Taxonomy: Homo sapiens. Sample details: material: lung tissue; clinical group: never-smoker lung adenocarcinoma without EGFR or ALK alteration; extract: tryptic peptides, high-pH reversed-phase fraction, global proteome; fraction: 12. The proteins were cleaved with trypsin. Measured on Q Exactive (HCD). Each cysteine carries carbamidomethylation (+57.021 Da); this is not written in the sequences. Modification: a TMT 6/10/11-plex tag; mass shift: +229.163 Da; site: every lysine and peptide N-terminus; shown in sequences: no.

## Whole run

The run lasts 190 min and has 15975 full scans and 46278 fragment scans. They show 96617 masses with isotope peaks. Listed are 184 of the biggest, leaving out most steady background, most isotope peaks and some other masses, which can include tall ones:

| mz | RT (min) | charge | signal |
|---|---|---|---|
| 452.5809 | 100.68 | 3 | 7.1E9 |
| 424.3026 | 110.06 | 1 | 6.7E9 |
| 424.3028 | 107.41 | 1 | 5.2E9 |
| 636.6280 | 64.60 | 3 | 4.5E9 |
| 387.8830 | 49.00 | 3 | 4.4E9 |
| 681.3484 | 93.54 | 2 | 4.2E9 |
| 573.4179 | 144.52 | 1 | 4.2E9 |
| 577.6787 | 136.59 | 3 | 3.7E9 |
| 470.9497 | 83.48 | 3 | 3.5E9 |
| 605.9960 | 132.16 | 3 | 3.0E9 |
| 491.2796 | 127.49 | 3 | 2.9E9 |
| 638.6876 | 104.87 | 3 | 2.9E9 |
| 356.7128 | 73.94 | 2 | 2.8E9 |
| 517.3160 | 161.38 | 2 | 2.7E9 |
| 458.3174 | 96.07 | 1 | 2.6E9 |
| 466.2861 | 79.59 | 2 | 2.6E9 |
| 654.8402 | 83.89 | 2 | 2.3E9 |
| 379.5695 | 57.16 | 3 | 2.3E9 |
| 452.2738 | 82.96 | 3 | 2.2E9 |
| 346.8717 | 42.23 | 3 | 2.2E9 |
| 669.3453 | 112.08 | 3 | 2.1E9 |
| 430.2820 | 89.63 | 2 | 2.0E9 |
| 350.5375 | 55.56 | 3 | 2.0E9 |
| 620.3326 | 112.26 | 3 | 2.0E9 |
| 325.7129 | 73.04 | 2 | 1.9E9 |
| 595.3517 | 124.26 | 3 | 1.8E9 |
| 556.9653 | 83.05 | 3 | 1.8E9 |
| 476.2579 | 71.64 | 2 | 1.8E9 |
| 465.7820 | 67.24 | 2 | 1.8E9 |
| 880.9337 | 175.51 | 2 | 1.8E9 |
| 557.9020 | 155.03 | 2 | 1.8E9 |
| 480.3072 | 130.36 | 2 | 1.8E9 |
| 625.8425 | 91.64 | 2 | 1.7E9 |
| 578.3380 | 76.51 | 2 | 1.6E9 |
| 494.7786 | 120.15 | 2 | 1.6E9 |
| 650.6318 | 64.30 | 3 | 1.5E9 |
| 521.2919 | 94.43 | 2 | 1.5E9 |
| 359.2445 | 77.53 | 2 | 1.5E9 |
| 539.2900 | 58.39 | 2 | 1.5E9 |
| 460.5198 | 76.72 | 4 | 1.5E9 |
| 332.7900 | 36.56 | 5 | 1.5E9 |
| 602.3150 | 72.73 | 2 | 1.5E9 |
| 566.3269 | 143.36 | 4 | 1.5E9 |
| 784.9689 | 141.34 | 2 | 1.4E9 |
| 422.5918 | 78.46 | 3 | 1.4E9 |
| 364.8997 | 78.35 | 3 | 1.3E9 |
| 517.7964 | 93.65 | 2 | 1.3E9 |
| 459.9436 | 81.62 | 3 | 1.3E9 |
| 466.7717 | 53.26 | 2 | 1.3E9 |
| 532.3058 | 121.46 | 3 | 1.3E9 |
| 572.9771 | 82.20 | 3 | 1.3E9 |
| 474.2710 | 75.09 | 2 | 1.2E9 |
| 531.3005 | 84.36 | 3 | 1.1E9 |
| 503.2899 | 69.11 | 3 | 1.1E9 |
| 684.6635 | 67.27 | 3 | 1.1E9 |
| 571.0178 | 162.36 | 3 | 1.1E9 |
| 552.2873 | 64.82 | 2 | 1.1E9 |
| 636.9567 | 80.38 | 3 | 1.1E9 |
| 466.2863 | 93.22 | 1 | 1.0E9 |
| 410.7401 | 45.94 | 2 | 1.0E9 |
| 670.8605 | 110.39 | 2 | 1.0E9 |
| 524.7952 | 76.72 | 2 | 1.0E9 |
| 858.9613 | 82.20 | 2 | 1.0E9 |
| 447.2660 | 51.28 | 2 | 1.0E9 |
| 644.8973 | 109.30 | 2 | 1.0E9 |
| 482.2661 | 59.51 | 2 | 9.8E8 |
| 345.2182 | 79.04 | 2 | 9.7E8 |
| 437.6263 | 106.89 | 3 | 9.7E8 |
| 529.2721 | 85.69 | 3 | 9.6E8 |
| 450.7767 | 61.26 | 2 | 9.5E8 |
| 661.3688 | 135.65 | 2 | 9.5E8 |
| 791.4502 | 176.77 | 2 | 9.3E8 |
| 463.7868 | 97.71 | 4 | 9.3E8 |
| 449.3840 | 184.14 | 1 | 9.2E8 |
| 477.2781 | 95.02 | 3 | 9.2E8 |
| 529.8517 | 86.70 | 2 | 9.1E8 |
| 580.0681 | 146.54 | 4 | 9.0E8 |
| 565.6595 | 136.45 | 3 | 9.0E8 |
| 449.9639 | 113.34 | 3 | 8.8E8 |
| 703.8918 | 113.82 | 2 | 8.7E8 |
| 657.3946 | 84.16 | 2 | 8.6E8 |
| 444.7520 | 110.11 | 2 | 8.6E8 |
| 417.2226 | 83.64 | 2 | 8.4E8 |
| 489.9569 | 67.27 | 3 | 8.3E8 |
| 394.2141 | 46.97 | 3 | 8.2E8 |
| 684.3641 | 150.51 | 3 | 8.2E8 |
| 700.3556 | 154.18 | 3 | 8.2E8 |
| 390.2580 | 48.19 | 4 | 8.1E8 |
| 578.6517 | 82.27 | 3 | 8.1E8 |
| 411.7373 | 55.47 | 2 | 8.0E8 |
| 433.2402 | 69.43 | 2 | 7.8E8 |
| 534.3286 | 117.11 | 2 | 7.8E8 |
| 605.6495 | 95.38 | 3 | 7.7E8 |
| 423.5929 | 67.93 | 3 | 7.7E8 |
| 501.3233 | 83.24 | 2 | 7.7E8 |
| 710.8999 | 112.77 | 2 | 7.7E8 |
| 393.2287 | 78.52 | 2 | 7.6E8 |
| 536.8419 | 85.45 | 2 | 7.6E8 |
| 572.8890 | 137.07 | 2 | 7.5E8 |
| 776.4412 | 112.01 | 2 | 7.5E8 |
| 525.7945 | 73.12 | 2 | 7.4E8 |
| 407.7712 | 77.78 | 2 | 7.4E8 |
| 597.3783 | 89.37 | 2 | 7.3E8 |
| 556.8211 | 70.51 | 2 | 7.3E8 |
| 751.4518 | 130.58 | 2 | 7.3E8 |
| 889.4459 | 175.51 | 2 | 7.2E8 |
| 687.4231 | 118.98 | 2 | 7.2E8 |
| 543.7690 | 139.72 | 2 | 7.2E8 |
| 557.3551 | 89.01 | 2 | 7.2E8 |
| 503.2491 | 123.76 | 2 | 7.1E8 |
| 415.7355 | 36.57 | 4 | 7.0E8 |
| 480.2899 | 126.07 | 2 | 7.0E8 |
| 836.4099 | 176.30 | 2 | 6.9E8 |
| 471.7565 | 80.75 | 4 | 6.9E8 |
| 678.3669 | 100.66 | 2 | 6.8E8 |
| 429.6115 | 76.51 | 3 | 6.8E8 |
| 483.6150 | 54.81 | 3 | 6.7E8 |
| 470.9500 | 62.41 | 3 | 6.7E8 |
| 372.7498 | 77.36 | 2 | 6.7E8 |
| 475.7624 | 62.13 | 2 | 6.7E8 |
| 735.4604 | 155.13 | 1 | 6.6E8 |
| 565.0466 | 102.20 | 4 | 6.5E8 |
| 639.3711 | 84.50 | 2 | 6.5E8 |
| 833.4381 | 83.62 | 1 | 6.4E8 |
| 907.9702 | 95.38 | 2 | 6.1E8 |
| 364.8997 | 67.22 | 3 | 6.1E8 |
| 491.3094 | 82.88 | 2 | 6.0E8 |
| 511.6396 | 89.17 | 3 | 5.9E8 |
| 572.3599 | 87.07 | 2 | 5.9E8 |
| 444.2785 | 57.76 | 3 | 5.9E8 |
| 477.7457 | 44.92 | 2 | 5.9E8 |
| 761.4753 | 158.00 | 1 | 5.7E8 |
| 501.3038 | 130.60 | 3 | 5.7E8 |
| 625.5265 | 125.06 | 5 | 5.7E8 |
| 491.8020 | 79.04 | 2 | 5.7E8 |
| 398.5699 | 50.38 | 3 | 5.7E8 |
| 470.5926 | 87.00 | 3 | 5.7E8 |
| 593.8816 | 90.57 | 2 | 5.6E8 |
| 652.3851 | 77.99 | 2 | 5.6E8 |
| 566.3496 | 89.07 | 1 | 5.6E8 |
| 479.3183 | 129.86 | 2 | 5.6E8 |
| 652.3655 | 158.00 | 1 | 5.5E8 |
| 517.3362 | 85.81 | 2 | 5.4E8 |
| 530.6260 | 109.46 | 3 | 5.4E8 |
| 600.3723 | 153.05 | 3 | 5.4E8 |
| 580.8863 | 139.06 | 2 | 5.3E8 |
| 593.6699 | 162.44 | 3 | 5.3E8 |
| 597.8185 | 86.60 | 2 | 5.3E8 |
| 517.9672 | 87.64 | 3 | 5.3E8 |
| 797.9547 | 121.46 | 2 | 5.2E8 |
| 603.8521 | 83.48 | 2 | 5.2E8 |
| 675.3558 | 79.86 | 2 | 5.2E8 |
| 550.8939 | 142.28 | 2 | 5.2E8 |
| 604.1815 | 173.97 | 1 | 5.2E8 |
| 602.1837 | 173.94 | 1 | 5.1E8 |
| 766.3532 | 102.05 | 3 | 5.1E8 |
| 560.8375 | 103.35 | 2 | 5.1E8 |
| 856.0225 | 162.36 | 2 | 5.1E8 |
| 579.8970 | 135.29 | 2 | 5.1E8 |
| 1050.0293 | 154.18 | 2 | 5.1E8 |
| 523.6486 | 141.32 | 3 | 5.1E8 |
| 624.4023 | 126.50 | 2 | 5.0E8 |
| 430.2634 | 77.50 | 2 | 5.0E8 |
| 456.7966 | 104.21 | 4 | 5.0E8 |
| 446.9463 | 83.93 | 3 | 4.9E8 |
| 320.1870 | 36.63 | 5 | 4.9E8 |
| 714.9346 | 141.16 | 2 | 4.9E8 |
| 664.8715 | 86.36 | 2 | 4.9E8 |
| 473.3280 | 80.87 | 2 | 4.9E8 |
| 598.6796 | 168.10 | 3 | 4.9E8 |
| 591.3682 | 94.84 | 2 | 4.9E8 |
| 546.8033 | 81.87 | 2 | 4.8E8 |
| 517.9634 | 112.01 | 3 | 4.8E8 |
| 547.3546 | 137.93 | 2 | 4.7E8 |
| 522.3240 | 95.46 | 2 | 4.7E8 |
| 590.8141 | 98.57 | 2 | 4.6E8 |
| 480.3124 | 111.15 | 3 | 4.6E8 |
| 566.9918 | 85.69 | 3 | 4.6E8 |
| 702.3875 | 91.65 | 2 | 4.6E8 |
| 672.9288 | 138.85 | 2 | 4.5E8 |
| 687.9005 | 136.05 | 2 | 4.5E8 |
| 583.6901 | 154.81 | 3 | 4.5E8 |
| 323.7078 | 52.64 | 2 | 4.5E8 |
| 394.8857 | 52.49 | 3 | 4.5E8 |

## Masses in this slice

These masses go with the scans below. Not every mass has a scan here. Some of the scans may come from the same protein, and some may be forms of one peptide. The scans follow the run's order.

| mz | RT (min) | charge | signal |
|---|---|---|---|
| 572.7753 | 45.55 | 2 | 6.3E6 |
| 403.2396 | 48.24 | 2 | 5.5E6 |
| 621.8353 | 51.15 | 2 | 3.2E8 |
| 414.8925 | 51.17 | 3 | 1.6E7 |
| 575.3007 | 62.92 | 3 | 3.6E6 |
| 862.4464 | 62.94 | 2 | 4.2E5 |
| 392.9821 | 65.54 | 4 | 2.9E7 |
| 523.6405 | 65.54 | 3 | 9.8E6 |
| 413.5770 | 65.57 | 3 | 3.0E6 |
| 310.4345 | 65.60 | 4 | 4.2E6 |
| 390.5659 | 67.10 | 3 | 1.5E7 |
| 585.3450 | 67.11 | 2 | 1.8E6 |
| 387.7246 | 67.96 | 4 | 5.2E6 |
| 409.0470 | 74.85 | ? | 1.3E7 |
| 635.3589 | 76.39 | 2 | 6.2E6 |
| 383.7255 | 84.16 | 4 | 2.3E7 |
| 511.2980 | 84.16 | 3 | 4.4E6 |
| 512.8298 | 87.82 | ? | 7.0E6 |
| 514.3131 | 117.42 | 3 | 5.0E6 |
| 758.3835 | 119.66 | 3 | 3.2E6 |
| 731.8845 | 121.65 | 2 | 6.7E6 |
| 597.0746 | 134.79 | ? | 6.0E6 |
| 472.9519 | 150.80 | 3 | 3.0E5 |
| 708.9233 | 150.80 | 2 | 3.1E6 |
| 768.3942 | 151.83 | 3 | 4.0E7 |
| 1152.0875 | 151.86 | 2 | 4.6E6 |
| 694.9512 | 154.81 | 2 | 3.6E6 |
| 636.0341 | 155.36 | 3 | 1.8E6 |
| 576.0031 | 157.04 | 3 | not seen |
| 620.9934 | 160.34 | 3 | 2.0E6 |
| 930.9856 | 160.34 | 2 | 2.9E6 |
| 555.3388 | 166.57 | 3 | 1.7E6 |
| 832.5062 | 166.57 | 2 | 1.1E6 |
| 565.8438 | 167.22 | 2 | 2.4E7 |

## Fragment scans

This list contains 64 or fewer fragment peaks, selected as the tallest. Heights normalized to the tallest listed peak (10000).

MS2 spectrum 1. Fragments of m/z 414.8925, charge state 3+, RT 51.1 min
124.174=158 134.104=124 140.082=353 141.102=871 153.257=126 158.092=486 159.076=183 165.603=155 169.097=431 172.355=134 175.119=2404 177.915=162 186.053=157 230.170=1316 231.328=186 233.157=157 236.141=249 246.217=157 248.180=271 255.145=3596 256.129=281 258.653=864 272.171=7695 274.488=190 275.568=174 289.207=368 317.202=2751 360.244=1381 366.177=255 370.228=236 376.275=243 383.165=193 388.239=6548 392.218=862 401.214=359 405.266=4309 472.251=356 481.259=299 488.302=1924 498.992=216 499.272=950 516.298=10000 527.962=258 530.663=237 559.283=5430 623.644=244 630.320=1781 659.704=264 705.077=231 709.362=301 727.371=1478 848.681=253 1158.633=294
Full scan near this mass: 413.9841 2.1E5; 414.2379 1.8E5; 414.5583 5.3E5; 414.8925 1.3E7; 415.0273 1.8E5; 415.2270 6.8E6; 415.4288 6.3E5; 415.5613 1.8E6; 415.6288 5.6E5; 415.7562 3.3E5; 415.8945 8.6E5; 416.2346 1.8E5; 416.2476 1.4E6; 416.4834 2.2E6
Identified fragments: 175.119 y1 +R | 272.171 y2 +P | 401.214 y3 +E | 472.251 y4 +A | 559.283 y5 +S | 630.320 y6 +A | 727.371 y7 +P | 317.202 b1 +S | 388.239 b2 +A | 516.298 b3 +Q | 158.092 y1-NH3 | 255.145 y2-NH3 | 709.362 y7-H2O | 370.228 b2-H2O | 499.272 b3-NH3 | 289.207 a1 | 360.244 a2 | 488.302 a3 | 141.102 internal PA-CO | 159.076 internal AS | 169.097 internal PA | 256.129 internal PAS | 230.170 whole tag
Peptide call: SAQPASAEPR (high, 99%)
Source protein: Talin-1 (TLN1, Q9Y490)

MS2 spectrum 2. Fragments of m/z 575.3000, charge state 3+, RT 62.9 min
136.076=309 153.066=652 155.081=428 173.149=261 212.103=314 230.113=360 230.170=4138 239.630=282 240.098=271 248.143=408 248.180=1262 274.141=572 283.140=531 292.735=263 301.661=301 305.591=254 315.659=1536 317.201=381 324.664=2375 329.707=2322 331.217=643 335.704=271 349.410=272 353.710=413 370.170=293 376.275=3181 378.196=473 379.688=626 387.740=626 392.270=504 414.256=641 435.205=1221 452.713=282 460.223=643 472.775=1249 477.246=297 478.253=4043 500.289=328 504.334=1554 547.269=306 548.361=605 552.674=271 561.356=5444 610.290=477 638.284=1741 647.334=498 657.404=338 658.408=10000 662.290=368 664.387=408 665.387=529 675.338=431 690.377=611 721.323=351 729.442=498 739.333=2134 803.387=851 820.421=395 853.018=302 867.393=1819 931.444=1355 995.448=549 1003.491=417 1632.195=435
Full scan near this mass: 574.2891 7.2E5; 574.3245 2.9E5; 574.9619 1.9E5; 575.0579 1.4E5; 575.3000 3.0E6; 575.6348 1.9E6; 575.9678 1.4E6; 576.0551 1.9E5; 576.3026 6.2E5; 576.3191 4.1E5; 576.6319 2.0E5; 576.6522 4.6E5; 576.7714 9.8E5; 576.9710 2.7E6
Identified fragments: 376.275 y1 +K | 504.334 y2 +Q | 561.356 y3 +G | 658.408 y4 +P | 329.707 y4++ | 729.442 y5 +A | 331.217 b1 +T | 478.253 b2 +M[+15.9949] | 638.284 b3 +C | 739.333 b4 +T | 867.393 b5 +Q | 995.448 b6 +Q | 414.256 b2-CH4SO | 721.323 b4-H2O | 803.387 b5-CH4SO | 931.444 b6-CH4SO | 610.290 a3 | 155.081 internal PG | 212.103 internal TQ-H2O | 230.113 internal TQ | 283.140 internal PGQ | 230.170 whole tag
Peptide call: TM[+15.9949]CTQQAPGQK (high, 99%)
Source protein: Talin-1 (TLN1, Q9Y490)

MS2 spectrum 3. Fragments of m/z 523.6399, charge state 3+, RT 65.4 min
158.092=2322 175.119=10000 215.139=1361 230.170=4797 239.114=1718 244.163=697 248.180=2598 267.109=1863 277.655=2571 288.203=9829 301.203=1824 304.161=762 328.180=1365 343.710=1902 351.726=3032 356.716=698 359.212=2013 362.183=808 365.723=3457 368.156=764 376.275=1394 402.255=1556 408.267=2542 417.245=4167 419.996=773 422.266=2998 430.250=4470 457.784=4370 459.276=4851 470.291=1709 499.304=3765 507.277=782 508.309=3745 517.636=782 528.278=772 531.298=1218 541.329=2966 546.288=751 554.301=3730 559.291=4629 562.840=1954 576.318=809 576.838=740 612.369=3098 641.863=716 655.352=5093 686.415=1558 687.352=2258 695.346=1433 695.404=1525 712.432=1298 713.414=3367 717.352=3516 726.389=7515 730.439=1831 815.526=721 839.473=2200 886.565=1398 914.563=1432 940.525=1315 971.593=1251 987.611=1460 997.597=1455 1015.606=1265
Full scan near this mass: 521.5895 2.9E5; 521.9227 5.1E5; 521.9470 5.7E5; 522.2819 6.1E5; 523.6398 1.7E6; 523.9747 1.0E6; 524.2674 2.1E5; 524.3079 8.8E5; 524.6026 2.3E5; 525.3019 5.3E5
Identified fragments: 175.119 y1 +R | 288.203 y2 +L | 417.245 y3 +E | 554.301 y4 +H | 277.655 y4++ | 655.352 y5 +T | 328.180 y5++ | 726.389 y6 +A | 839.473 y7 +L | 940.525 y8 +T | 244.163 b2++ +RT | 730.439 b5 +AAT | 365.723 b5++ | 422.266 b6++ +L | 914.563 b7 +A | 457.784 b7++ | 1015.606 b8 +T | 508.309 b8++ | 576.838 b9++ +H | 158.092 y1-NH3 | 470.291 b2-NH3 | 541.329 b3-NH3 | 612.369 b4-NH3 | 712.432 b5-H2O | 713.414 b5-NH3 | 356.716 b5-H2O++ | 997.597 b8-H2O | 499.304 b8-H2O++ | 886.565 a7 | 987.611 a8 | 517.636 precursor-H2O+++ | 215.139 internal TL | 239.114 internal TH | 267.109 internal HE | 368.156 internal THE | 230.170 whole tag
Peptide call: RTAATLATHELR (high, 99%)
Source protein: Leucine-rich repeat-containing protein 47 (LRRC47, Q8N1G4)

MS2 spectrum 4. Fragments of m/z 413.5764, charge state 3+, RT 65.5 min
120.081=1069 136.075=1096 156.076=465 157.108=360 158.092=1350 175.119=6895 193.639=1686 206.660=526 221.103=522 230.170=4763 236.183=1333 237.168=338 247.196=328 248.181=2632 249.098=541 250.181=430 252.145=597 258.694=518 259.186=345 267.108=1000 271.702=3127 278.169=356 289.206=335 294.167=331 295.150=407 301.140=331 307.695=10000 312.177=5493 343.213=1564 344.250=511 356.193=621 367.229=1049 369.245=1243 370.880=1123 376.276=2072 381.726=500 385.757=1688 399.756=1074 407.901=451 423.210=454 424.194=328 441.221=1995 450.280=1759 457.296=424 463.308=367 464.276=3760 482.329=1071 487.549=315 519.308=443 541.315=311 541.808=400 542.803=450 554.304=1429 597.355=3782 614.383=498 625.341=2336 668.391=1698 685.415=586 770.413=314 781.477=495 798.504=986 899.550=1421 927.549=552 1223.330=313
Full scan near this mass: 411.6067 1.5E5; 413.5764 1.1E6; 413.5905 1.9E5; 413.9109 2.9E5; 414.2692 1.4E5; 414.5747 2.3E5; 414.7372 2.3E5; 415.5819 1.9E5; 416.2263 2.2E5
Identified fragments: 175.119 y1 +R | 312.177 y2 +H | 441.221 y3 +E | 554.304 y4 +L | 625.341 y5 +A | 193.639 b1++ +R | 250.181 b2++ +L | 614.383 b3 +D | 307.695 b3++ | 685.415 b4 +A | 343.213 b4++ | 798.504 b5 +L | 399.756 b5++ | 927.549 b6 +E | 464.276 b6++ | 157.108 y1-H2O | 158.092 y1-NH3 | 294.167 y2-H2O | 295.150 y2-NH3 | 423.210 y3-H2O | 424.194 y3-NH3 | 482.329 b2-NH3 | 597.355 b3-NH3 | 668.391 b4-NH3 | 781.477 b5-NH3 | 899.550 a6 | 407.901 precursor-NH3+++ | 249.098 internal EH-H2O | 267.108 internal EH | 230.170 whole tag
Peptide call: RLDALEHR (high, 99%)
Source protein: MICAL-like protein 1 (MICALL1, Q8N3F8)

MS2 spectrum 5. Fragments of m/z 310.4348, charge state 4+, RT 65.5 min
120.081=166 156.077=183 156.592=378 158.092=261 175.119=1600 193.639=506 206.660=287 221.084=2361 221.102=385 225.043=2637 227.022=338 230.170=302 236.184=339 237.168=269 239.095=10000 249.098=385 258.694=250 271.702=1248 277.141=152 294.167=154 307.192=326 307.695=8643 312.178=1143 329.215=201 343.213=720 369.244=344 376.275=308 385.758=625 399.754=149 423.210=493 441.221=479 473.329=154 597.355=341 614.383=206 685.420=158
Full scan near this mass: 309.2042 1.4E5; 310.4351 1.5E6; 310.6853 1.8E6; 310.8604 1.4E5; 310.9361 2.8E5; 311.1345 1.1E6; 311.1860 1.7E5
Same neutral mass as scan 4, at another charge and at about the same time. The peaks in common include scan 4's b3, b3++, b4, b4++, b5++, y1, y2 and y3.
Identified fragments: 175.119 y1 +R | 312.178 y2 +H | 156.592 y2++ | 441.221 y3 +E | 193.639 b1++ +R | 614.383 b3 +LD | 307.695 b3++ | 685.420 b4 +A | 343.213 b4++ | 399.754 b5++ +L | 158.092 y1-NH3 | 294.167 y2-H2O | 423.210 y3-H2O | 597.355 b3-NH3 | 230.170 whole tag
Peptide call: RLDALEHR (high, 99%)
Source protein: MICAL-like protein 1 (MICALL1, Q8N3F8)

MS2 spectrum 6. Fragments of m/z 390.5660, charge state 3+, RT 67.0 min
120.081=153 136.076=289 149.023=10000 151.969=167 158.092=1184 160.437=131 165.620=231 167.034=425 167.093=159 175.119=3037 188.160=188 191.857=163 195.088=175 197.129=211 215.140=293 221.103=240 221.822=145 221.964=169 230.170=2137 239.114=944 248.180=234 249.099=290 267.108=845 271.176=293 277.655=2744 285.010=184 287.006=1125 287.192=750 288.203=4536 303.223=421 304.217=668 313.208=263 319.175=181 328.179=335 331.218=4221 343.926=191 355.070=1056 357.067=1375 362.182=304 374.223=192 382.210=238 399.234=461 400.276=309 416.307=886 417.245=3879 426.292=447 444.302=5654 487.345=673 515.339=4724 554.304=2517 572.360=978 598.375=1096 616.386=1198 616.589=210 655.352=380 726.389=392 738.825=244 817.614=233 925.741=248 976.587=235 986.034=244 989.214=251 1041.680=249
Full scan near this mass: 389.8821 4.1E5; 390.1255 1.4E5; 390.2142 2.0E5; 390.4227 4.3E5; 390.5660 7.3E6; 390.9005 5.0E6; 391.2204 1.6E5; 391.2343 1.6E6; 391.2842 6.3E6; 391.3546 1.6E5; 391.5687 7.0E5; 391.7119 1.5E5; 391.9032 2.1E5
Compared with scan 3, this peptide measures about 399.22 Da lighter. Recurring here: that scan's y1, y2, y3, y4, y4++, y5, y5++ and y6. Shifted by that mass: that scan's b5 to 331.218 (b1 here), b7 to 515.339 (b3 here), b8 to 616.386 (b4 here).
Identified fragments: 175.119 y1 +R | 288.203 y2 +L | 417.245 y3 +E | 554.304 y4 +H | 277.655 y4++ | 655.352 y5 +T | 328.179 y5++ | 726.389 y6 +A | 331.218 b1 +T | 444.302 b2 +L | 515.339 b3 +A | 616.386 b4 +T | 158.092 y1-NH3 | 271.176 y2-NH3 | 399.234 y3-H2O | 319.175 y5-H2O++ | 426.292 b2-H2O | 598.375 b4-H2O | 303.223 a1 | 416.307 a2 | 487.345 a3 | 221.103 internal TH-H2O | 239.114 internal TH | 249.099 internal HE-H2O | 267.108 internal HE | 230.170 whole tag
Peptide call: TLATHELR (high, 99%)
Source protein: Leucine-rich repeat-containing protein 47 (LRRC47, Q8N1G4)

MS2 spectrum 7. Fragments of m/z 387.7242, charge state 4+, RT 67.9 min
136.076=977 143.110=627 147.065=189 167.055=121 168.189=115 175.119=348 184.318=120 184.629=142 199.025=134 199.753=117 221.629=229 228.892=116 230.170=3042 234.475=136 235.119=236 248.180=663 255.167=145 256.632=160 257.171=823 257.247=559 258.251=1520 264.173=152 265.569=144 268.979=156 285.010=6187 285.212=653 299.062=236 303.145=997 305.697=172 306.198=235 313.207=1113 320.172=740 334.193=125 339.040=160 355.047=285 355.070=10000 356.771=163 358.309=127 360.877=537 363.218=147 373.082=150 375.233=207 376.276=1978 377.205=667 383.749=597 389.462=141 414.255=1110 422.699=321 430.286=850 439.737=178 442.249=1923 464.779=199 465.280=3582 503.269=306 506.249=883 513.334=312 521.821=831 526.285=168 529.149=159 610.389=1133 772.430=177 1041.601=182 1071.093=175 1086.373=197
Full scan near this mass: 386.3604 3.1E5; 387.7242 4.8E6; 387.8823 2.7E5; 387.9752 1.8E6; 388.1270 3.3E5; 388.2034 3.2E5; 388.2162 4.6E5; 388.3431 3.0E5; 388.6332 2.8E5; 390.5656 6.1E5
Identified fragments: 376.276 y1 +K | 513.334 y2 +H | 257.171 y2++ | 610.389 y3 +P | 305.697 y3++ | 383.749 y4++ +R | 465.280 y5++ +Y | 521.821 y6++ +I | 377.205 b1 +M[+15.9949] | 506.249 b2 +E | 375.233 y4-NH3++ | 442.249 b2-CH4SO | 136.076 immonium Y | 230.170 whole tag
Peptide call: M[+15.9949]EIYRPHK (high, 99%)
Source protein: Histone deacetylase 1 (HDAC1, Q13547) (or a close relative)

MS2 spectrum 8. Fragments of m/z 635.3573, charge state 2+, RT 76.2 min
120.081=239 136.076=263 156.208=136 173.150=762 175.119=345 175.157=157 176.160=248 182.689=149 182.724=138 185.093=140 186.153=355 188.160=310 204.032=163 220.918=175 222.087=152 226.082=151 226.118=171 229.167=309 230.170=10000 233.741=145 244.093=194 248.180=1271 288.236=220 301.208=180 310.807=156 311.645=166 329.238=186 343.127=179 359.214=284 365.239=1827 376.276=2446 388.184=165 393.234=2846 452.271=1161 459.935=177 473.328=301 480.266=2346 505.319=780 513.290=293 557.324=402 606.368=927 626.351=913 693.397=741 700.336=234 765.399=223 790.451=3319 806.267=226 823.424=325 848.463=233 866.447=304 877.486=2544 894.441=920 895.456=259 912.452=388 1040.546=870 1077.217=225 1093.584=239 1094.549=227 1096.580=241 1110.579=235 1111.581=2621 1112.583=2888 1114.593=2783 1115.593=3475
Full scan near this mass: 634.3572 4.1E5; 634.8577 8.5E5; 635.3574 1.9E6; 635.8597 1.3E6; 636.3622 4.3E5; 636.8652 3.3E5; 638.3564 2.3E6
Identified fragments: 376.276 y1 +K | 505.319 y2 +E | 606.368 y3 +T | 693.397 y4 +S | 790.451 y5 +P | 877.486 y6 +S | 393.234 b1 +Y | 480.266 b2 +S | 765.399 b5 +PST | 894.441 b6 +E | 365.239 a1 | 452.271 a2 | 866.447 a6 | 626.351 precursor-H2O++ | 136.076 immonium Y | 230.170 whole tag
Peptide call: YSPSTEK (high, 99%)
Source protein: Nuclear receptor-binding factor 2 (NRBF2, Q96F24)

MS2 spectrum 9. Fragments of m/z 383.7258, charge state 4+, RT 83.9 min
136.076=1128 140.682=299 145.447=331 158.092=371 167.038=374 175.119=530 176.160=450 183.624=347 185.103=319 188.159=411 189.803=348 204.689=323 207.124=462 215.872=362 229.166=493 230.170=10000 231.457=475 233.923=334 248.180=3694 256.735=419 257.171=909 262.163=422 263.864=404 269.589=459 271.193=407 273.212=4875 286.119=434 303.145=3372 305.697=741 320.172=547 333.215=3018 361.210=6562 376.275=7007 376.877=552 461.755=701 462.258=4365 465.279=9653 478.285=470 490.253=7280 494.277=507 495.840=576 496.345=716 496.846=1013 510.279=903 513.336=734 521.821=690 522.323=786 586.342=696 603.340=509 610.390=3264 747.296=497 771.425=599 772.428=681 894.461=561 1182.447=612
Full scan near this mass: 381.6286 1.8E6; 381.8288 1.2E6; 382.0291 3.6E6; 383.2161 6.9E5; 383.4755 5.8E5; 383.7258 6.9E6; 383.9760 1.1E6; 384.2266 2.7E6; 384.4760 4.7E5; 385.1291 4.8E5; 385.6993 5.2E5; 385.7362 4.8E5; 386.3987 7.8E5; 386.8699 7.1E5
Against scan 7, the neutral mass is about 15.99 Da lighter. The peaks in common include that scan's y1, y2, y2++, y3, y3++, y5++ and y6++. Shifted by that mass: scan 7's b1 to 361.210, b2 to 490.253.
Identified fragments: 376.275 y1 +K | 513.336 y2 +H | 257.171 y2++ | 610.390 y3 +P | 305.697 y3++ | 465.279 y5++ +YR | 521.821 y6++ +I | 586.342 y7++ +E | 361.210 b1 +M | 490.253 b2 +E | 603.340 b3 +I | 461.755 b5++ +YR | 510.279 b6++ +P | 333.215 a1 | 462.258 a2 | 320.172 internal YR | 136.076 immonium Y | 230.170 whole tag | 522.323 y6++ 13C
Peptide call: MEIYRPHK (high, 99%)
Source protein: Histone deacetylase 1 (HDAC1, Q13547) (or a close relative)

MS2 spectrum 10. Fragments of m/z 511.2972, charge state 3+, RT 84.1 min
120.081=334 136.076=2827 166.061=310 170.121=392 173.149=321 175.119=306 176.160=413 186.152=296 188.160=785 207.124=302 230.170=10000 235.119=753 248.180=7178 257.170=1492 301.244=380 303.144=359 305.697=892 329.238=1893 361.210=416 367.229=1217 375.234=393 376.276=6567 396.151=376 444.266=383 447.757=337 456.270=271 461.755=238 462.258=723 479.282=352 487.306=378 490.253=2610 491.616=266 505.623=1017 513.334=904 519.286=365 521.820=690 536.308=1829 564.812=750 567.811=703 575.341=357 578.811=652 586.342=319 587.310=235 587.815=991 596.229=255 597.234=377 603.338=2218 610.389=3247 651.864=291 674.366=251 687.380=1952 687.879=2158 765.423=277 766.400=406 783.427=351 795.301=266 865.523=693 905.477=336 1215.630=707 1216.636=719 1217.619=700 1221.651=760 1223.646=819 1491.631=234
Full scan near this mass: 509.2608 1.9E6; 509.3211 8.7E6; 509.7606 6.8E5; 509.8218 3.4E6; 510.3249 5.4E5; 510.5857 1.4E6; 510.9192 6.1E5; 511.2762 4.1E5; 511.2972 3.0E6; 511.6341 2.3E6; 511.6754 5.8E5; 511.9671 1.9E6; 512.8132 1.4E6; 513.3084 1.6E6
The same neutral mass as scan 9, at another charge and at about the same time. The peaks in common include scan 9's b5++, y1, y2, y2++, y3, y3++, y6++ and y7++.
Identified fragments: 376.276 y1 +K | 513.334 y2 +H | 257.170 y2++ | 610.389 y3 +P | 305.697 y3++ | 521.820 y6++ +IYR | 586.342 y7++ +E | 361.210 b1 +M | 490.253 b2 +E | 603.338 b3 +I | 766.400 b4 +Y | 461.755 b5++ +R | 578.811 b7++ +PH | 375.234 y4-NH3++ | 905.477 b5-NH3 | 462.258 a2 | 575.341 a3 | 505.623 precursor-NH3+++ | 136.076 immonium Y | 230.170 whole tag
Peptide call: MEIYRPHK (high, 99%)
Source protein: Histone deacetylase 1 (HDAC1, Q13547) (or a close relative)

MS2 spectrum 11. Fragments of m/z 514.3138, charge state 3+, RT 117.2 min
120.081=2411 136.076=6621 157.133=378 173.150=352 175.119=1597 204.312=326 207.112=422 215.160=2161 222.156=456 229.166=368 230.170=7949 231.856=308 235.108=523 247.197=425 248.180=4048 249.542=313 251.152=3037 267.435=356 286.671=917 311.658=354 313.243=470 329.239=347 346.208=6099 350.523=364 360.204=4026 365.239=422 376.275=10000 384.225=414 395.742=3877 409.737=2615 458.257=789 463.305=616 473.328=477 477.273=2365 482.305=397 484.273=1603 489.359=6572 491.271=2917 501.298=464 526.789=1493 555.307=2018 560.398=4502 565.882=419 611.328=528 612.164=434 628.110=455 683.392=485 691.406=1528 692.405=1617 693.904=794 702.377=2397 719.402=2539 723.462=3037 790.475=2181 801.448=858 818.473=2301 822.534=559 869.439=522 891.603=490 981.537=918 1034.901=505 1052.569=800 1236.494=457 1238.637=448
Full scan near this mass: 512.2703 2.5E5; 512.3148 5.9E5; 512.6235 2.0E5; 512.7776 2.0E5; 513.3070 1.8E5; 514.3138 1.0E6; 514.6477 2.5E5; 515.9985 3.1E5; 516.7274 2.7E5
Identified fragments: 376.275 y1 +K | 489.359 y2 +I | 560.398 y3 +A | 723.462 y4 +Y | 822.534 y5 +V | 501.298 b2 +RD | 251.152 b2++ | 286.671 b3++ +A | 719.402 b4 +F | 360.204 b4++ | 818.473 b5 +V | 409.737 b5++ | 981.537 b6 +Y | 491.271 b6++ | 1052.569 b7 +A | 526.789 b7++ | 484.273 b2-NH3 | 555.307 b3-NH3 | 702.377 b4-NH3 | 801.448 b5-NH3 | 691.406 a4 | 790.475 a5 | 207.112 internal YA-CO | 235.108 internal YA | 120.081 immonium F | 136.076 immonium Y | 230.170 whole tag
Peptide call: RDAFVYAIK (high, 99%)
Source protein: Transmembrane 9 superfamily member 3 (TM9SF3, Q9HD45)

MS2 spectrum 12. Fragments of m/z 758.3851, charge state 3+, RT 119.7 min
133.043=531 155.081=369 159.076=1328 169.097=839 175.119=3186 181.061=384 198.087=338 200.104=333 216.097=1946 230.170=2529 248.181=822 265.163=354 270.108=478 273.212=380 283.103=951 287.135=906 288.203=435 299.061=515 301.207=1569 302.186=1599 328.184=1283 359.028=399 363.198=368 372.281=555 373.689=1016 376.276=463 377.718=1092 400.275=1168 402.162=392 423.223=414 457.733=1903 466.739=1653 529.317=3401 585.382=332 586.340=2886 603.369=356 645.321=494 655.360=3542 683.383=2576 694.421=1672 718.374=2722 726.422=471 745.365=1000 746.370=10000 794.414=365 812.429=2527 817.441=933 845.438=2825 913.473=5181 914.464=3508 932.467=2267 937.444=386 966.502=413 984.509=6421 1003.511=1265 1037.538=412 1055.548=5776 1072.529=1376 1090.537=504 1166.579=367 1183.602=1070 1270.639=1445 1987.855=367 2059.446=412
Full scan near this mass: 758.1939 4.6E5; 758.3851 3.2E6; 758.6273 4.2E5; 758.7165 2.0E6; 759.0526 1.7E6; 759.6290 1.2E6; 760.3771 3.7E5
Identified fragments: 175.119 y1 +R | 288.203 y2 +L | 683.383 y6 | 812.429 y7 +E | 913.473 y8 +T | 984.509 y9 +A | 1055.548 y10 +A | 1183.602 y11 +Q | 1270.639 y12 +S | 937.444 y18++ | 301.207 b1 +A | 400.275 b2 +V | 529.317 b3 +E | 586.340 b4 +G | 746.370 b5 +C | 845.438 b6 +V | 932.467 b7 +S | 1003.511 b8 +A | 1090.537 b9 +S | 794.414 y7-H2O | 966.502 y9-H2O | 1037.538 y10-H2O | 1166.579 y11-NH3 | 914.464 b7-H2O | 1072.529 b9-H2O | 273.212 a1 | 372.281 a2 | 718.374 a5 | 817.441 a6 | 159.076 internal SA | 198.087 internal SQ-H2O | 200.104 internal QA | 216.097 internal SQ | 283.103 internal D[-18.0106]GQ | 287.135 internal ASQ | 133.043 immonium C(cam) | 230.170 whole tag
Peptide call: AVEGCVSASQAATED[-18.0106]GQLLR (fairly high, 85%); or other (very low, 15%)
Source protein: Talin-1 (TLN1, Q9Y490)

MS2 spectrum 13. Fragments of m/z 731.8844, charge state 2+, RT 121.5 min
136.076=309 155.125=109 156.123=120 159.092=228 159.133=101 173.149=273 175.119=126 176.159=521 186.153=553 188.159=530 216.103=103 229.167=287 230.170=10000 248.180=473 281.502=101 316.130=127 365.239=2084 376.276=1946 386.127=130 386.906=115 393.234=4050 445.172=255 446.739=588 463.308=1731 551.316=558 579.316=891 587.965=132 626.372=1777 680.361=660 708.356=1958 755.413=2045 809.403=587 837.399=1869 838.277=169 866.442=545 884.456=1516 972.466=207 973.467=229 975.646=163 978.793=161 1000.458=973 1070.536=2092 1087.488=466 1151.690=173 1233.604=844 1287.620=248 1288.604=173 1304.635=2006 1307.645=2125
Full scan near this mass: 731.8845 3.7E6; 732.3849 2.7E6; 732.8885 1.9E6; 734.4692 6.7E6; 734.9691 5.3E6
Identified fragments: 376.276 y1 +K | 463.308 y2 +S | 626.372 y3 +Y | 755.413 y4 +E | 884.456 y5 +E | 1070.536 y6 +W | 393.234 b1 +Y | 579.316 b2 +W | 708.356 b3 +E | 837.399 b4 +E | 1000.458 b5 +Y | 1087.488 b6 +S | 866.442 y5-H2O | 365.239 a1 | 551.316 a2 | 680.361 a3 | 809.403 a4 | 972.466 a5 | 316.130 internal WE | 445.172 internal WEE | 136.076 immonium Y | 159.092 immonium W | 230.170 whole tag | 973.467 a5 13C
Peptide call: YWEEYSK (high, 99%)
Source protein: Cullin-2 (CUL2, Q13617)

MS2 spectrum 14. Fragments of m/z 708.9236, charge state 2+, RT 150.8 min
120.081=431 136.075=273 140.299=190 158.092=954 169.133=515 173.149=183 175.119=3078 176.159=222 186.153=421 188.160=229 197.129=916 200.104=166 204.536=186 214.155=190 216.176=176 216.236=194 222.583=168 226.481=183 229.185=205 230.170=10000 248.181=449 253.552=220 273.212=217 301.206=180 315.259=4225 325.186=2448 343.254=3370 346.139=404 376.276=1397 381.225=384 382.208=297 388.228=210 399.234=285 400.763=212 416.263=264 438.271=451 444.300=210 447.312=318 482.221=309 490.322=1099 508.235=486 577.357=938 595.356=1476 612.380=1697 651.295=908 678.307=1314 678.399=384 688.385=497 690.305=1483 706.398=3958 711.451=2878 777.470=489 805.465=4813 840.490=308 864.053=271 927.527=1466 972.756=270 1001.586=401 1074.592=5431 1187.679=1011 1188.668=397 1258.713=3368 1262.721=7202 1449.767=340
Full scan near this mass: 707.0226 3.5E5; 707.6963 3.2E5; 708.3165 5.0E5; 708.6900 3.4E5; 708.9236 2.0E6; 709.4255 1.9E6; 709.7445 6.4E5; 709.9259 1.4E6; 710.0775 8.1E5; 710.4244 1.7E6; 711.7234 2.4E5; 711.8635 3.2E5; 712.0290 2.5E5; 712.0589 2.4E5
Identified fragments: 175.119 y1 +R | 416.263 y3 +QL | 612.380 y5 +PV | 711.451 y6 +V | 840.490 y7 +E | 927.527 y8 +S | 1074.592 y9 +F | 343.254 b1 +I | 490.322 b2 +F | 577.357 b3 +S | 706.398 b4 +E | 805.465 b5 +V | 1001.586 b7 +PV | 158.092 y1-NH3 | 399.234 y3-NH3 | 595.356 y5-NH3 | 688.385 b4-H2O | 315.259 a1 | 678.399 a4 | 777.470 a5 | 169.133 internal VP-CO | 197.129 internal VP | 325.186 internal PVQ | 438.271 internal PVQL | 120.081 immonium F | 230.170 whole tag
Peptide call: IFSEVPVQLR (high, 99%)
Source protein: Calpain-6 (CAPN6, Q9Y6Q1)

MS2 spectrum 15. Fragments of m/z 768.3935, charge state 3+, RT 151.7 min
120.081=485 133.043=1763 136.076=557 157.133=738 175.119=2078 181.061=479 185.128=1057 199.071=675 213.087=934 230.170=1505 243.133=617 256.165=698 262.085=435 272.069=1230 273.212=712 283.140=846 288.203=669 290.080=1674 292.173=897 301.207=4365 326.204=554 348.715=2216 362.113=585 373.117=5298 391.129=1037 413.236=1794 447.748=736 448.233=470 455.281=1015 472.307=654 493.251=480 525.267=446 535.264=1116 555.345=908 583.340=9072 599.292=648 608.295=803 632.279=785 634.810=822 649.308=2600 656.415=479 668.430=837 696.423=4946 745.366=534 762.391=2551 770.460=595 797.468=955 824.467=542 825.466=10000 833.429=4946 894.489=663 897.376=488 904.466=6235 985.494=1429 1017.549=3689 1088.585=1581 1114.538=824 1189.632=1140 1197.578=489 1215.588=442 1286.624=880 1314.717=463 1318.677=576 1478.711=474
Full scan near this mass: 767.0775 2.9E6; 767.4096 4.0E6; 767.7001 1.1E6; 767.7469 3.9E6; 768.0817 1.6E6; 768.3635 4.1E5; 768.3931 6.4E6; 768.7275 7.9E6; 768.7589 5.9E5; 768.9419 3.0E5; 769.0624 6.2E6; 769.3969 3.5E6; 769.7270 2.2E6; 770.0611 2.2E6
Identified fragments: 175.119 y1 +R | 288.203 y2 +L | 448.233 y3 +C | 535.264 y4 +S | 649.308 y5 +N | 762.391 y6 +L | 833.429 y7 +A | 904.466 y8 +A | 1017.549 y9 +I | 1088.585 y10 +A | 1189.632 y11 +T | 1318.677 y12 +E | 1478.711 y13 +C | 301.207 b1 +A | 455.281 b3 +PG | 583.340 b4 +Q | 696.423 b5 +L | 825.466 b6 +E | 985.494 b7 +C | 1114.538 b8 +E | 1215.588 b9 +T | 1286.624 b10 +A | 632.279 y5-NH3 | 745.366 y6-NH3 | 1197.578 b9-H2O | 273.212 a1 | 555.345 a4 | 668.430 a5 | 797.468 a6 | 157.133 internal AI-CO | 185.128 internal AI | 243.133 internal LE | 256.165 internal AIA | 262.085 internal EC-CO | 272.069 internal EC-H2O | 283.140 internal PGQ | 290.080 internal EC | 362.113 internal NSC | 373.117 internal CET-H2O | 391.129 internal CET | 525.267 internal PGQLE | 133.043 immonium C(cam) | 230.170 whole tag
Peptide call: APGQLECETAIAALNSCLR (high, 99%)
Source protein: Talin-1 (TLN1, Q9Y490)

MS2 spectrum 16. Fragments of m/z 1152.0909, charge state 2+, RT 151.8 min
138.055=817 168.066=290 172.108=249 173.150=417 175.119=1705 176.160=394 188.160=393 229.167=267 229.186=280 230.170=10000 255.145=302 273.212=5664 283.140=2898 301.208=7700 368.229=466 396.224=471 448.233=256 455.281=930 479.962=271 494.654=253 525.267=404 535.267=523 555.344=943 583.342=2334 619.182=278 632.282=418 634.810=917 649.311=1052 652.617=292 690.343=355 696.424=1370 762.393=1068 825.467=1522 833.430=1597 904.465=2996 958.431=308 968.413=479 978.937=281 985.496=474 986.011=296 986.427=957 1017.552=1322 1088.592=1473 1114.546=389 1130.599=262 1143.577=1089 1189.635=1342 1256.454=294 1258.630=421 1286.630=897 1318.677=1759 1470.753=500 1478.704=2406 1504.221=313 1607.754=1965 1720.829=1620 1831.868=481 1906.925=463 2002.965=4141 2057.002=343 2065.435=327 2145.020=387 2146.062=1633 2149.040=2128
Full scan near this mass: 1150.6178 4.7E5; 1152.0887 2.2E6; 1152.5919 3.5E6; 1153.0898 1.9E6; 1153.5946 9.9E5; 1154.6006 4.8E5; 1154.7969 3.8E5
The same neutral mass as scan 15, at another charge and at about the same time. Recurring here: that scan's y6, y7, y8, y9, y10, y11, y12 and y13.
Identified fragments: 175.119 y1 +R | 448.233 y3 +CL | 535.267 y4 +S | 649.311 y5 +N | 762.393 y6 +L | 833.430 y7 +A | 904.465 y8 +A | 1017.552 y9 +I | 1088.592 y10 +A | 1189.635 y11 +T | 1318.677 y12 +E | 1478.704 y13 +C | 1607.754 y14 +E | 1720.829 y15 +L | 2002.965 y18 +PGQ | 301.208 b1 +A | 455.281 b3 +PG | 583.342 b4 +Q | 696.424 b5 +L | 825.467 b6 +E | 985.496 b7 +C | 1114.546 b8 +E | 1286.630 b10 +TA | 1470.753 b12 +IA | 632.282 y5-NH3 | 1831.868 y16-NH3 | 273.212 a1 | 555.344 a4 | 1258.630 a10 | 1143.577 precursor-NH3++ | 283.140 internal PGQ | 396.224 internal PGQL | 525.267 internal PGQLE | 230.170 whole tag
Peptide call: APGQLECETAIAALNSCLR (high, 99%)
Source protein: Talin-1 (TLN1, Q9Y490)

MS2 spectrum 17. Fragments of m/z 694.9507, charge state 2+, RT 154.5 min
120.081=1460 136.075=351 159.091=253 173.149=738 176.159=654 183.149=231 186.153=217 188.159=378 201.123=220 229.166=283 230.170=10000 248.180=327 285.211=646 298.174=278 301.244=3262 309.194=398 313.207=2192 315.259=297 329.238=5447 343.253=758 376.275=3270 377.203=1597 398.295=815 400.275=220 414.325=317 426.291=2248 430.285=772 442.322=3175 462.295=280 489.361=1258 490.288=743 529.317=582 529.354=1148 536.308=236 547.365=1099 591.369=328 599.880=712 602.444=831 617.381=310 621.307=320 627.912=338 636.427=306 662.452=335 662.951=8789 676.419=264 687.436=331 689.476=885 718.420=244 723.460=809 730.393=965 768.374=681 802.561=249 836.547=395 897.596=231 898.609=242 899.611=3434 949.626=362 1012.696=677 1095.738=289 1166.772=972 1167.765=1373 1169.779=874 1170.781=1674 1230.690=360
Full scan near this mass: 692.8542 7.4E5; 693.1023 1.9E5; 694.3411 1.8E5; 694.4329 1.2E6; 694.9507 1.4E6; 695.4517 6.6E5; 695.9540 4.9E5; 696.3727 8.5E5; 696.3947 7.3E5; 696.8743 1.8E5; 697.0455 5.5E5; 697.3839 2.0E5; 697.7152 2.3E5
Identified fragments: 376.275 y1 +K | 489.361 y2 +L | 602.444 y3 +L | 689.476 y4 +S | 802.561 y5 +L | 899.611 y6 +P | 1012.696 y7 +L | 377.203 b1 +M[+15.9949] | 490.288 b2 +L | 426.291 b2-CH4SO | 636.427 b4-CH4SO | 723.460 b5-CH4SO | 836.547 b6-CH4SO | 949.626 b7-CH4SO | 462.295 a2 | 662.951 precursor-CH4SO++ | 230.170 whole tag
Peptide call: M[+15.9949]LPLSLLK (high, 99%)
Source protein: U6 snRNA-associated Sm-like protein LSm4 (LSM4, Q9Y4Z0)

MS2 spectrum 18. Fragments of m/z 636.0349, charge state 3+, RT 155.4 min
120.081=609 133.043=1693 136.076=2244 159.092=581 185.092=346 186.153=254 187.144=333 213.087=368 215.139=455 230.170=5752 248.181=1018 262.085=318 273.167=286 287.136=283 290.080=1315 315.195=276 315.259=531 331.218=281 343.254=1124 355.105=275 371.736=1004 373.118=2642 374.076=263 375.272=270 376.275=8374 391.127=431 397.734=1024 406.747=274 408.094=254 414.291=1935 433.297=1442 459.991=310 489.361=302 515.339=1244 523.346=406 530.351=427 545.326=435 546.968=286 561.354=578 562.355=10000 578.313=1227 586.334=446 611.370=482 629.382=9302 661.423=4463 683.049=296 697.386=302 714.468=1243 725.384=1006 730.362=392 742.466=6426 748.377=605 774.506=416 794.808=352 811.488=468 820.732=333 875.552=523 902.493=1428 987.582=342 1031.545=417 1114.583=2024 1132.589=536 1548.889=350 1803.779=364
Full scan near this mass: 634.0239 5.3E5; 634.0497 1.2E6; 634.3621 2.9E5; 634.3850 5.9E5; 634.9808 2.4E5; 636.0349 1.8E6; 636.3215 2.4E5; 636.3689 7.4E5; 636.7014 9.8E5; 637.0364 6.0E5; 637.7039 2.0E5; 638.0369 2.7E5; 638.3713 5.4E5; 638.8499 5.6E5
Identified fragments: 376.275 y1 +K | 562.355 y2 +W | 661.423 y3 +V | 331.218 y3++ | 774.506 y4 +I | 875.552 y5 +T | 343.254 b1 +I | 414.291 b2 +A | 515.339 b3 +T | 629.382 b4 +N | 742.466 b5 +I | 902.493 b6 +C | 1031.545 b7 +E | 1132.589 b8 +T | 545.326 y2-NH3 | 273.167 y2-NH3++ | 611.370 b4-H2O | 1114.583 b8-H2O | 315.259 a1 | 714.468 a5 | 187.144 internal TI-CO | 215.139 internal TI | 262.085 internal CE-CO | 287.136 internal ATN | 290.080 internal CE | 373.118 internal CET-H2O | 391.127 internal CET | 133.043 immonium C(cam) | 159.092 immonium W | 230.170 whole tag
Peptide call: IATNICETIVWK (high, 99%)
Source protein: Protein transport protein Sec61 subunit alpha isoform 2 (SEC61A2, Q9H9S3) (or a close relative)

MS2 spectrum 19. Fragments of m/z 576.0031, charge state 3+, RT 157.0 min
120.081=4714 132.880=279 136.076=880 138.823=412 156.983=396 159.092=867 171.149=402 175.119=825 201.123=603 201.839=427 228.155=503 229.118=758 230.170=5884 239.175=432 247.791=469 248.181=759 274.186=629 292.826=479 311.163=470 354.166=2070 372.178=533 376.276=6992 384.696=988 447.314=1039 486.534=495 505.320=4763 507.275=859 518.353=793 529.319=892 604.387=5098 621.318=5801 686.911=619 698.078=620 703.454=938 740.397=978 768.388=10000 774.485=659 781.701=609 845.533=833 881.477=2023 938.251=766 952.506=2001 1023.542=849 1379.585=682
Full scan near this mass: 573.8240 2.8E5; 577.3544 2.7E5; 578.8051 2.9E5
Identified fragments: 376.276 y1 +K | 505.320 y2 +E | 604.387 y3 +V | 703.454 y4 +V | 774.485 y5 +A | 845.533 y6 +A | 507.275 b2 +NY | 621.318 b3 +N | 768.388 b4 +F | 881.477 b5 +I | 952.506 b6 +A | 1023.542 b7 +A | 740.397 a4 | 201.123 internal VE-CO | 229.118 internal VE | 120.081 immonium F | 136.076 immonium Y | 230.170 whole tag
Peptide call: NYNFIAAVVEK (high, 99%)
Source protein: Serine protease HTRA4 (HTRA4, P83105)

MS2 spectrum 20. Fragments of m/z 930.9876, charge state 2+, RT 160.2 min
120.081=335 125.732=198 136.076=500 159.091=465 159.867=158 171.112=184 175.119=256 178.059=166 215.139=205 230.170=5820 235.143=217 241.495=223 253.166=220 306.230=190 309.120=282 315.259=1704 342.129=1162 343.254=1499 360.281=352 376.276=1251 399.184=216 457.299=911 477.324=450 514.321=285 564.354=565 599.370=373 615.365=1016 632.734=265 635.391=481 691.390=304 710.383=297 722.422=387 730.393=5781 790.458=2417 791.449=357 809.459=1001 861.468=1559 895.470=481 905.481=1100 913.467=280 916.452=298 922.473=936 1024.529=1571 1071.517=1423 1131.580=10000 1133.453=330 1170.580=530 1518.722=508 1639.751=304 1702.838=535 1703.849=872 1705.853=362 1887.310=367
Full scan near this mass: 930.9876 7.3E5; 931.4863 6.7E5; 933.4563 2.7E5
Identified fragments: 691.390 y6 | 790.458 y7 +V | 905.481 y8 +D | 1131.580 y10 +PE | 1518.722 y14 | 343.254 b1 +L | 457.299 b2 +N | 514.321 b3 +G | 615.365 b4 +T | 730.393 b5 +D | 1071.517 b8 +PED | 1170.580 b9 +V | 315.259 a1 | 922.473 precursor-NH3++ | 342.129 internal DPE | 710.383 internal PEDVIR | 120.081 immonium F | 230.170 whole tag
Peptide call: LNGTDPEDVIRNAFA (high, 99%)
Source protein: Myosin regulatory light polypeptide 9 (MYL9, P24844) (or a close relative)

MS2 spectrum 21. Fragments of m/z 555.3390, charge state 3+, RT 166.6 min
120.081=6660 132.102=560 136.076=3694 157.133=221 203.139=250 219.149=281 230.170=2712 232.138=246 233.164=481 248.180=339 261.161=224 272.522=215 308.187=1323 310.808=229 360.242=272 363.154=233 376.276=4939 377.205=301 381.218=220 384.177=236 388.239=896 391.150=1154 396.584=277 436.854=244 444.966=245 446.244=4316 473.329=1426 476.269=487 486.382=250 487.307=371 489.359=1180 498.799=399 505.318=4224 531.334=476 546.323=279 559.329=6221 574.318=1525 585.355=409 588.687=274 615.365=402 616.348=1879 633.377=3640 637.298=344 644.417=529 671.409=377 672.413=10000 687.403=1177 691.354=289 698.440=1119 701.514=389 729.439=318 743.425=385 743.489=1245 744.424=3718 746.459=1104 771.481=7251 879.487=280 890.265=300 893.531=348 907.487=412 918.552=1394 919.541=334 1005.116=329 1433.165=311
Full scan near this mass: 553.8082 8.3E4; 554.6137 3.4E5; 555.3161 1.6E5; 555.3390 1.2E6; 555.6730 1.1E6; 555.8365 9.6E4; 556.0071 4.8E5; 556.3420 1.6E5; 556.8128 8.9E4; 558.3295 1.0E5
Identified fragments: 376.276 y1 +K | 505.318 y2 +E | 633.377 y3 +Q | 746.459 y4 +L | 893.531 y5 +F | 446.244 b2 +TD | 559.329 b3 +I | 672.413 b4 +L | 771.481 b5 +V | 918.552 b6 +F | 487.307 y2-H2O | 615.365 y3-H2O | 616.348 y3-NH3 | 308.187 y3-H2O++ | 729.439 y4-NH3 | 531.334 a3 | 644.417 a4 | 743.489 a5 | 233.164 internal FL-CO | 261.161 internal FL | 120.081 immonium F | 230.170 whole tag
Peptide call: TDILVFLQEK (high, 99%)
Source protein: A-kinase anchor protein 13 (AKAP13, Q12802)

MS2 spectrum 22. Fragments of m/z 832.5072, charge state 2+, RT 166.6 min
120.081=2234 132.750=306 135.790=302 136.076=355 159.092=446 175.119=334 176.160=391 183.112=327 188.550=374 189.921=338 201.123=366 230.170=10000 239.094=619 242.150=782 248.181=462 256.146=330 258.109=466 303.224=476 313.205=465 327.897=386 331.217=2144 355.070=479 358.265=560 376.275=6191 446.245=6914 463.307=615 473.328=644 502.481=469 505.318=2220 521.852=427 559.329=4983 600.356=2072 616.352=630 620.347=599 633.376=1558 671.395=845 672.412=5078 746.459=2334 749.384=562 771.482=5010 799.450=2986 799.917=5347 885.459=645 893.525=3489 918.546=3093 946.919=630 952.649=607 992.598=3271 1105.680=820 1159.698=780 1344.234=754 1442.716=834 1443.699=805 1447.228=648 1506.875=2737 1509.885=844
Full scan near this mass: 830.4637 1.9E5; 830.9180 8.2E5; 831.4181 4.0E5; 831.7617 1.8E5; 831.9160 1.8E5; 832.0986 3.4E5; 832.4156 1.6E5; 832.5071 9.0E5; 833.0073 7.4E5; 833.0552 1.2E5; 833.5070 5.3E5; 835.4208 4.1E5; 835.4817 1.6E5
Same neutral mass as scan 21, at another charge and at about the same time. Shared peaks include scan 21's b4, b5, b6, y1, y2, y3, y4 and y5.
Identified fragments: 376.275 y1 +K | 505.318 y2 +E | 633.376 y3 +Q | 746.459 y4 +L | 893.525 y5 +F | 992.598 y6 +V | 1105.680 y7 +L | 331.217 b1 +T | 446.245 b2 +D | 559.329 b3 +I | 672.412 b4 +L | 771.482 b5 +V | 918.546 b6 +F | 1159.698 b8 +LQ | 358.265 y1-H2O | 616.352 y3-NH3 | 303.224 a1 | 242.150 internal LQ | 258.109 internal QE | 120.081 immonium F | 230.170 whole tag
Peptide call: TDILVFLQEK (high, 99%)
Source protein: A-kinase anchor protein 13 (AKAP13, Q12802)

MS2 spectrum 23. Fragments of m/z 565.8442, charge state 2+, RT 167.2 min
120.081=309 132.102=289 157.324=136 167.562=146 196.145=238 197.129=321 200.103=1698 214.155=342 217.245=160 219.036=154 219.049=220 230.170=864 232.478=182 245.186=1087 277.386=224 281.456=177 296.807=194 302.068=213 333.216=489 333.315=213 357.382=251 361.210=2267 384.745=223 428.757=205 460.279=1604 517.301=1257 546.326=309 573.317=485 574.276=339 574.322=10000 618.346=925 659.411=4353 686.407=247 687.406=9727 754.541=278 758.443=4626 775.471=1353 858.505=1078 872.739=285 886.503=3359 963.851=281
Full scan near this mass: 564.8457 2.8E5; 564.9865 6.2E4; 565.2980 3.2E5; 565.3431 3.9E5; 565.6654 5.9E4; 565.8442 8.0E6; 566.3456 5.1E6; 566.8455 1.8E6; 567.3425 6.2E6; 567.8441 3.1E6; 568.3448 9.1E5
Identified fragments: 132.102 y1 +I | 245.186 y2 +I | 361.210 b1 +M | 460.279 b2 +V | 517.301 b3 +G | 574.322 b4 +G | 687.406 b5 +I | 758.443 b6 +A | 886.503 b7 +Q | 333.216 a1 | 546.326 a4 | 659.411 a5 | 858.505 a7 | 200.103 internal AQ | 230.170 whole tag
Peptide call: MVGGIAQII (high, 99%)
Source protein: Talin-1 (TLN1, Q9Y490)

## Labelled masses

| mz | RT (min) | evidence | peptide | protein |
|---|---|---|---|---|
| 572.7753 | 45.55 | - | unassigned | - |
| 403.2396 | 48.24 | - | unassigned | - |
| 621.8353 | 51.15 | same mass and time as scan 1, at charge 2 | SAQPASAEPR | TLN1 |
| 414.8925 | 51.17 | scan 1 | SAQPASAEPR | TLN1 |
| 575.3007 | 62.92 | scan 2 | TM[+15.9949]CTQQAPGQK | TLN1 |
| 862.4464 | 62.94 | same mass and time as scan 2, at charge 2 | TM[+15.9949]CTQQAPGQK | TLN1 |
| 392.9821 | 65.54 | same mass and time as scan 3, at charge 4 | RTAATLATHELR | LRRC47 |
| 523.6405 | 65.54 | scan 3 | RTAATLATHELR | LRRC47 |
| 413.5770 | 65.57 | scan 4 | RLDALEHR | MICALL1 |
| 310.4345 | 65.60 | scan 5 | RLDALEHR | MICALL1 |
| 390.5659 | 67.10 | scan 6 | TLATHELR | LRRC47 |
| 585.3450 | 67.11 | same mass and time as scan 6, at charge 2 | TLATHELR | LRRC47 |
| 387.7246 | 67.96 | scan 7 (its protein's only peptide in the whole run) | M[+15.9949]EIYRPHK | HDAC1 (or a close relative) (rests on one peptide) |
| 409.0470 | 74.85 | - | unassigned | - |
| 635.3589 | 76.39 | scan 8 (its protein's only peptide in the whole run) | YSPSTEK | NRBF2 (rests on one peptide) |
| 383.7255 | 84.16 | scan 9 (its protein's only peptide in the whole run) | MEIYRPHK | HDAC1 (or a close relative) (rests on one peptide) |
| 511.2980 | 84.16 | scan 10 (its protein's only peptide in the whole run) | MEIYRPHK | HDAC1 (or a close relative) (rests on one peptide) |
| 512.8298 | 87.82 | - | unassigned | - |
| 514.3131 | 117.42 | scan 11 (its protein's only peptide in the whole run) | RDAFVYAIK | TM9SF3 (rests on one peptide) |
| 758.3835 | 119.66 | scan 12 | AVEGCVSASQAATED[-18.0106]GQLLR | TLN1 |
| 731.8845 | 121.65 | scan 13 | YWEEYSK | CUL2 |
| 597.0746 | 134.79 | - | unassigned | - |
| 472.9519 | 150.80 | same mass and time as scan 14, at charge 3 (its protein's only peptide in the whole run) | IFSEVPVQLR | CAPN6 (rests on one peptide) |
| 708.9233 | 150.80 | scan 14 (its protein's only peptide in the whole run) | IFSEVPVQLR | CAPN6 (rests on one peptide) |
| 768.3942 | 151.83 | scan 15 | APGQLECETAIAALNSCLR | TLN1 |
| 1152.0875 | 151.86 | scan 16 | APGQLECETAIAALNSCLR | TLN1 |
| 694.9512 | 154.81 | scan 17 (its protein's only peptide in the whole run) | M[+15.9949]LPLSLLK | LSM4 (rests on one peptide) |
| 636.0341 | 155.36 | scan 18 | IATNICETIVWK | SEC61A2 (or a close relative) |
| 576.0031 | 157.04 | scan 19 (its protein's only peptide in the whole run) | NYNFIAAVVEK | HTRA4 (rests on one peptide) |
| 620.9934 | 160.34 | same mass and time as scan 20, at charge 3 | LNGTDPEDVIRNAFA | MYL9 (or a close relative) |
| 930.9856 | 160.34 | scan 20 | LNGTDPEDVIRNAFA | MYL9 (or a close relative) |
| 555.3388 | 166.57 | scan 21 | TDILVFLQEK | AKAP13 |
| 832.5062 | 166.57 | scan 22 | TDILVFLQEK | AKAP13 |
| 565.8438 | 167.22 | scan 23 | MVGGIAQII | TLN1 |

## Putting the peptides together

- Scans 1, 2, 12, 15, 16 and 23: 5 peptides of Talin-1 (TLN1, Q9Y490). These scans cover residues 625-634, 746-765, 1351-1361, 1655-1673 and 2494-2502 of its 2541 residues.
- Scans 3 and 6: 2 peptides of Leucine-rich repeat-containing protein 47 (LRRC47, Q8N1G4). These scans cover residues 370-381 of its 583 residues.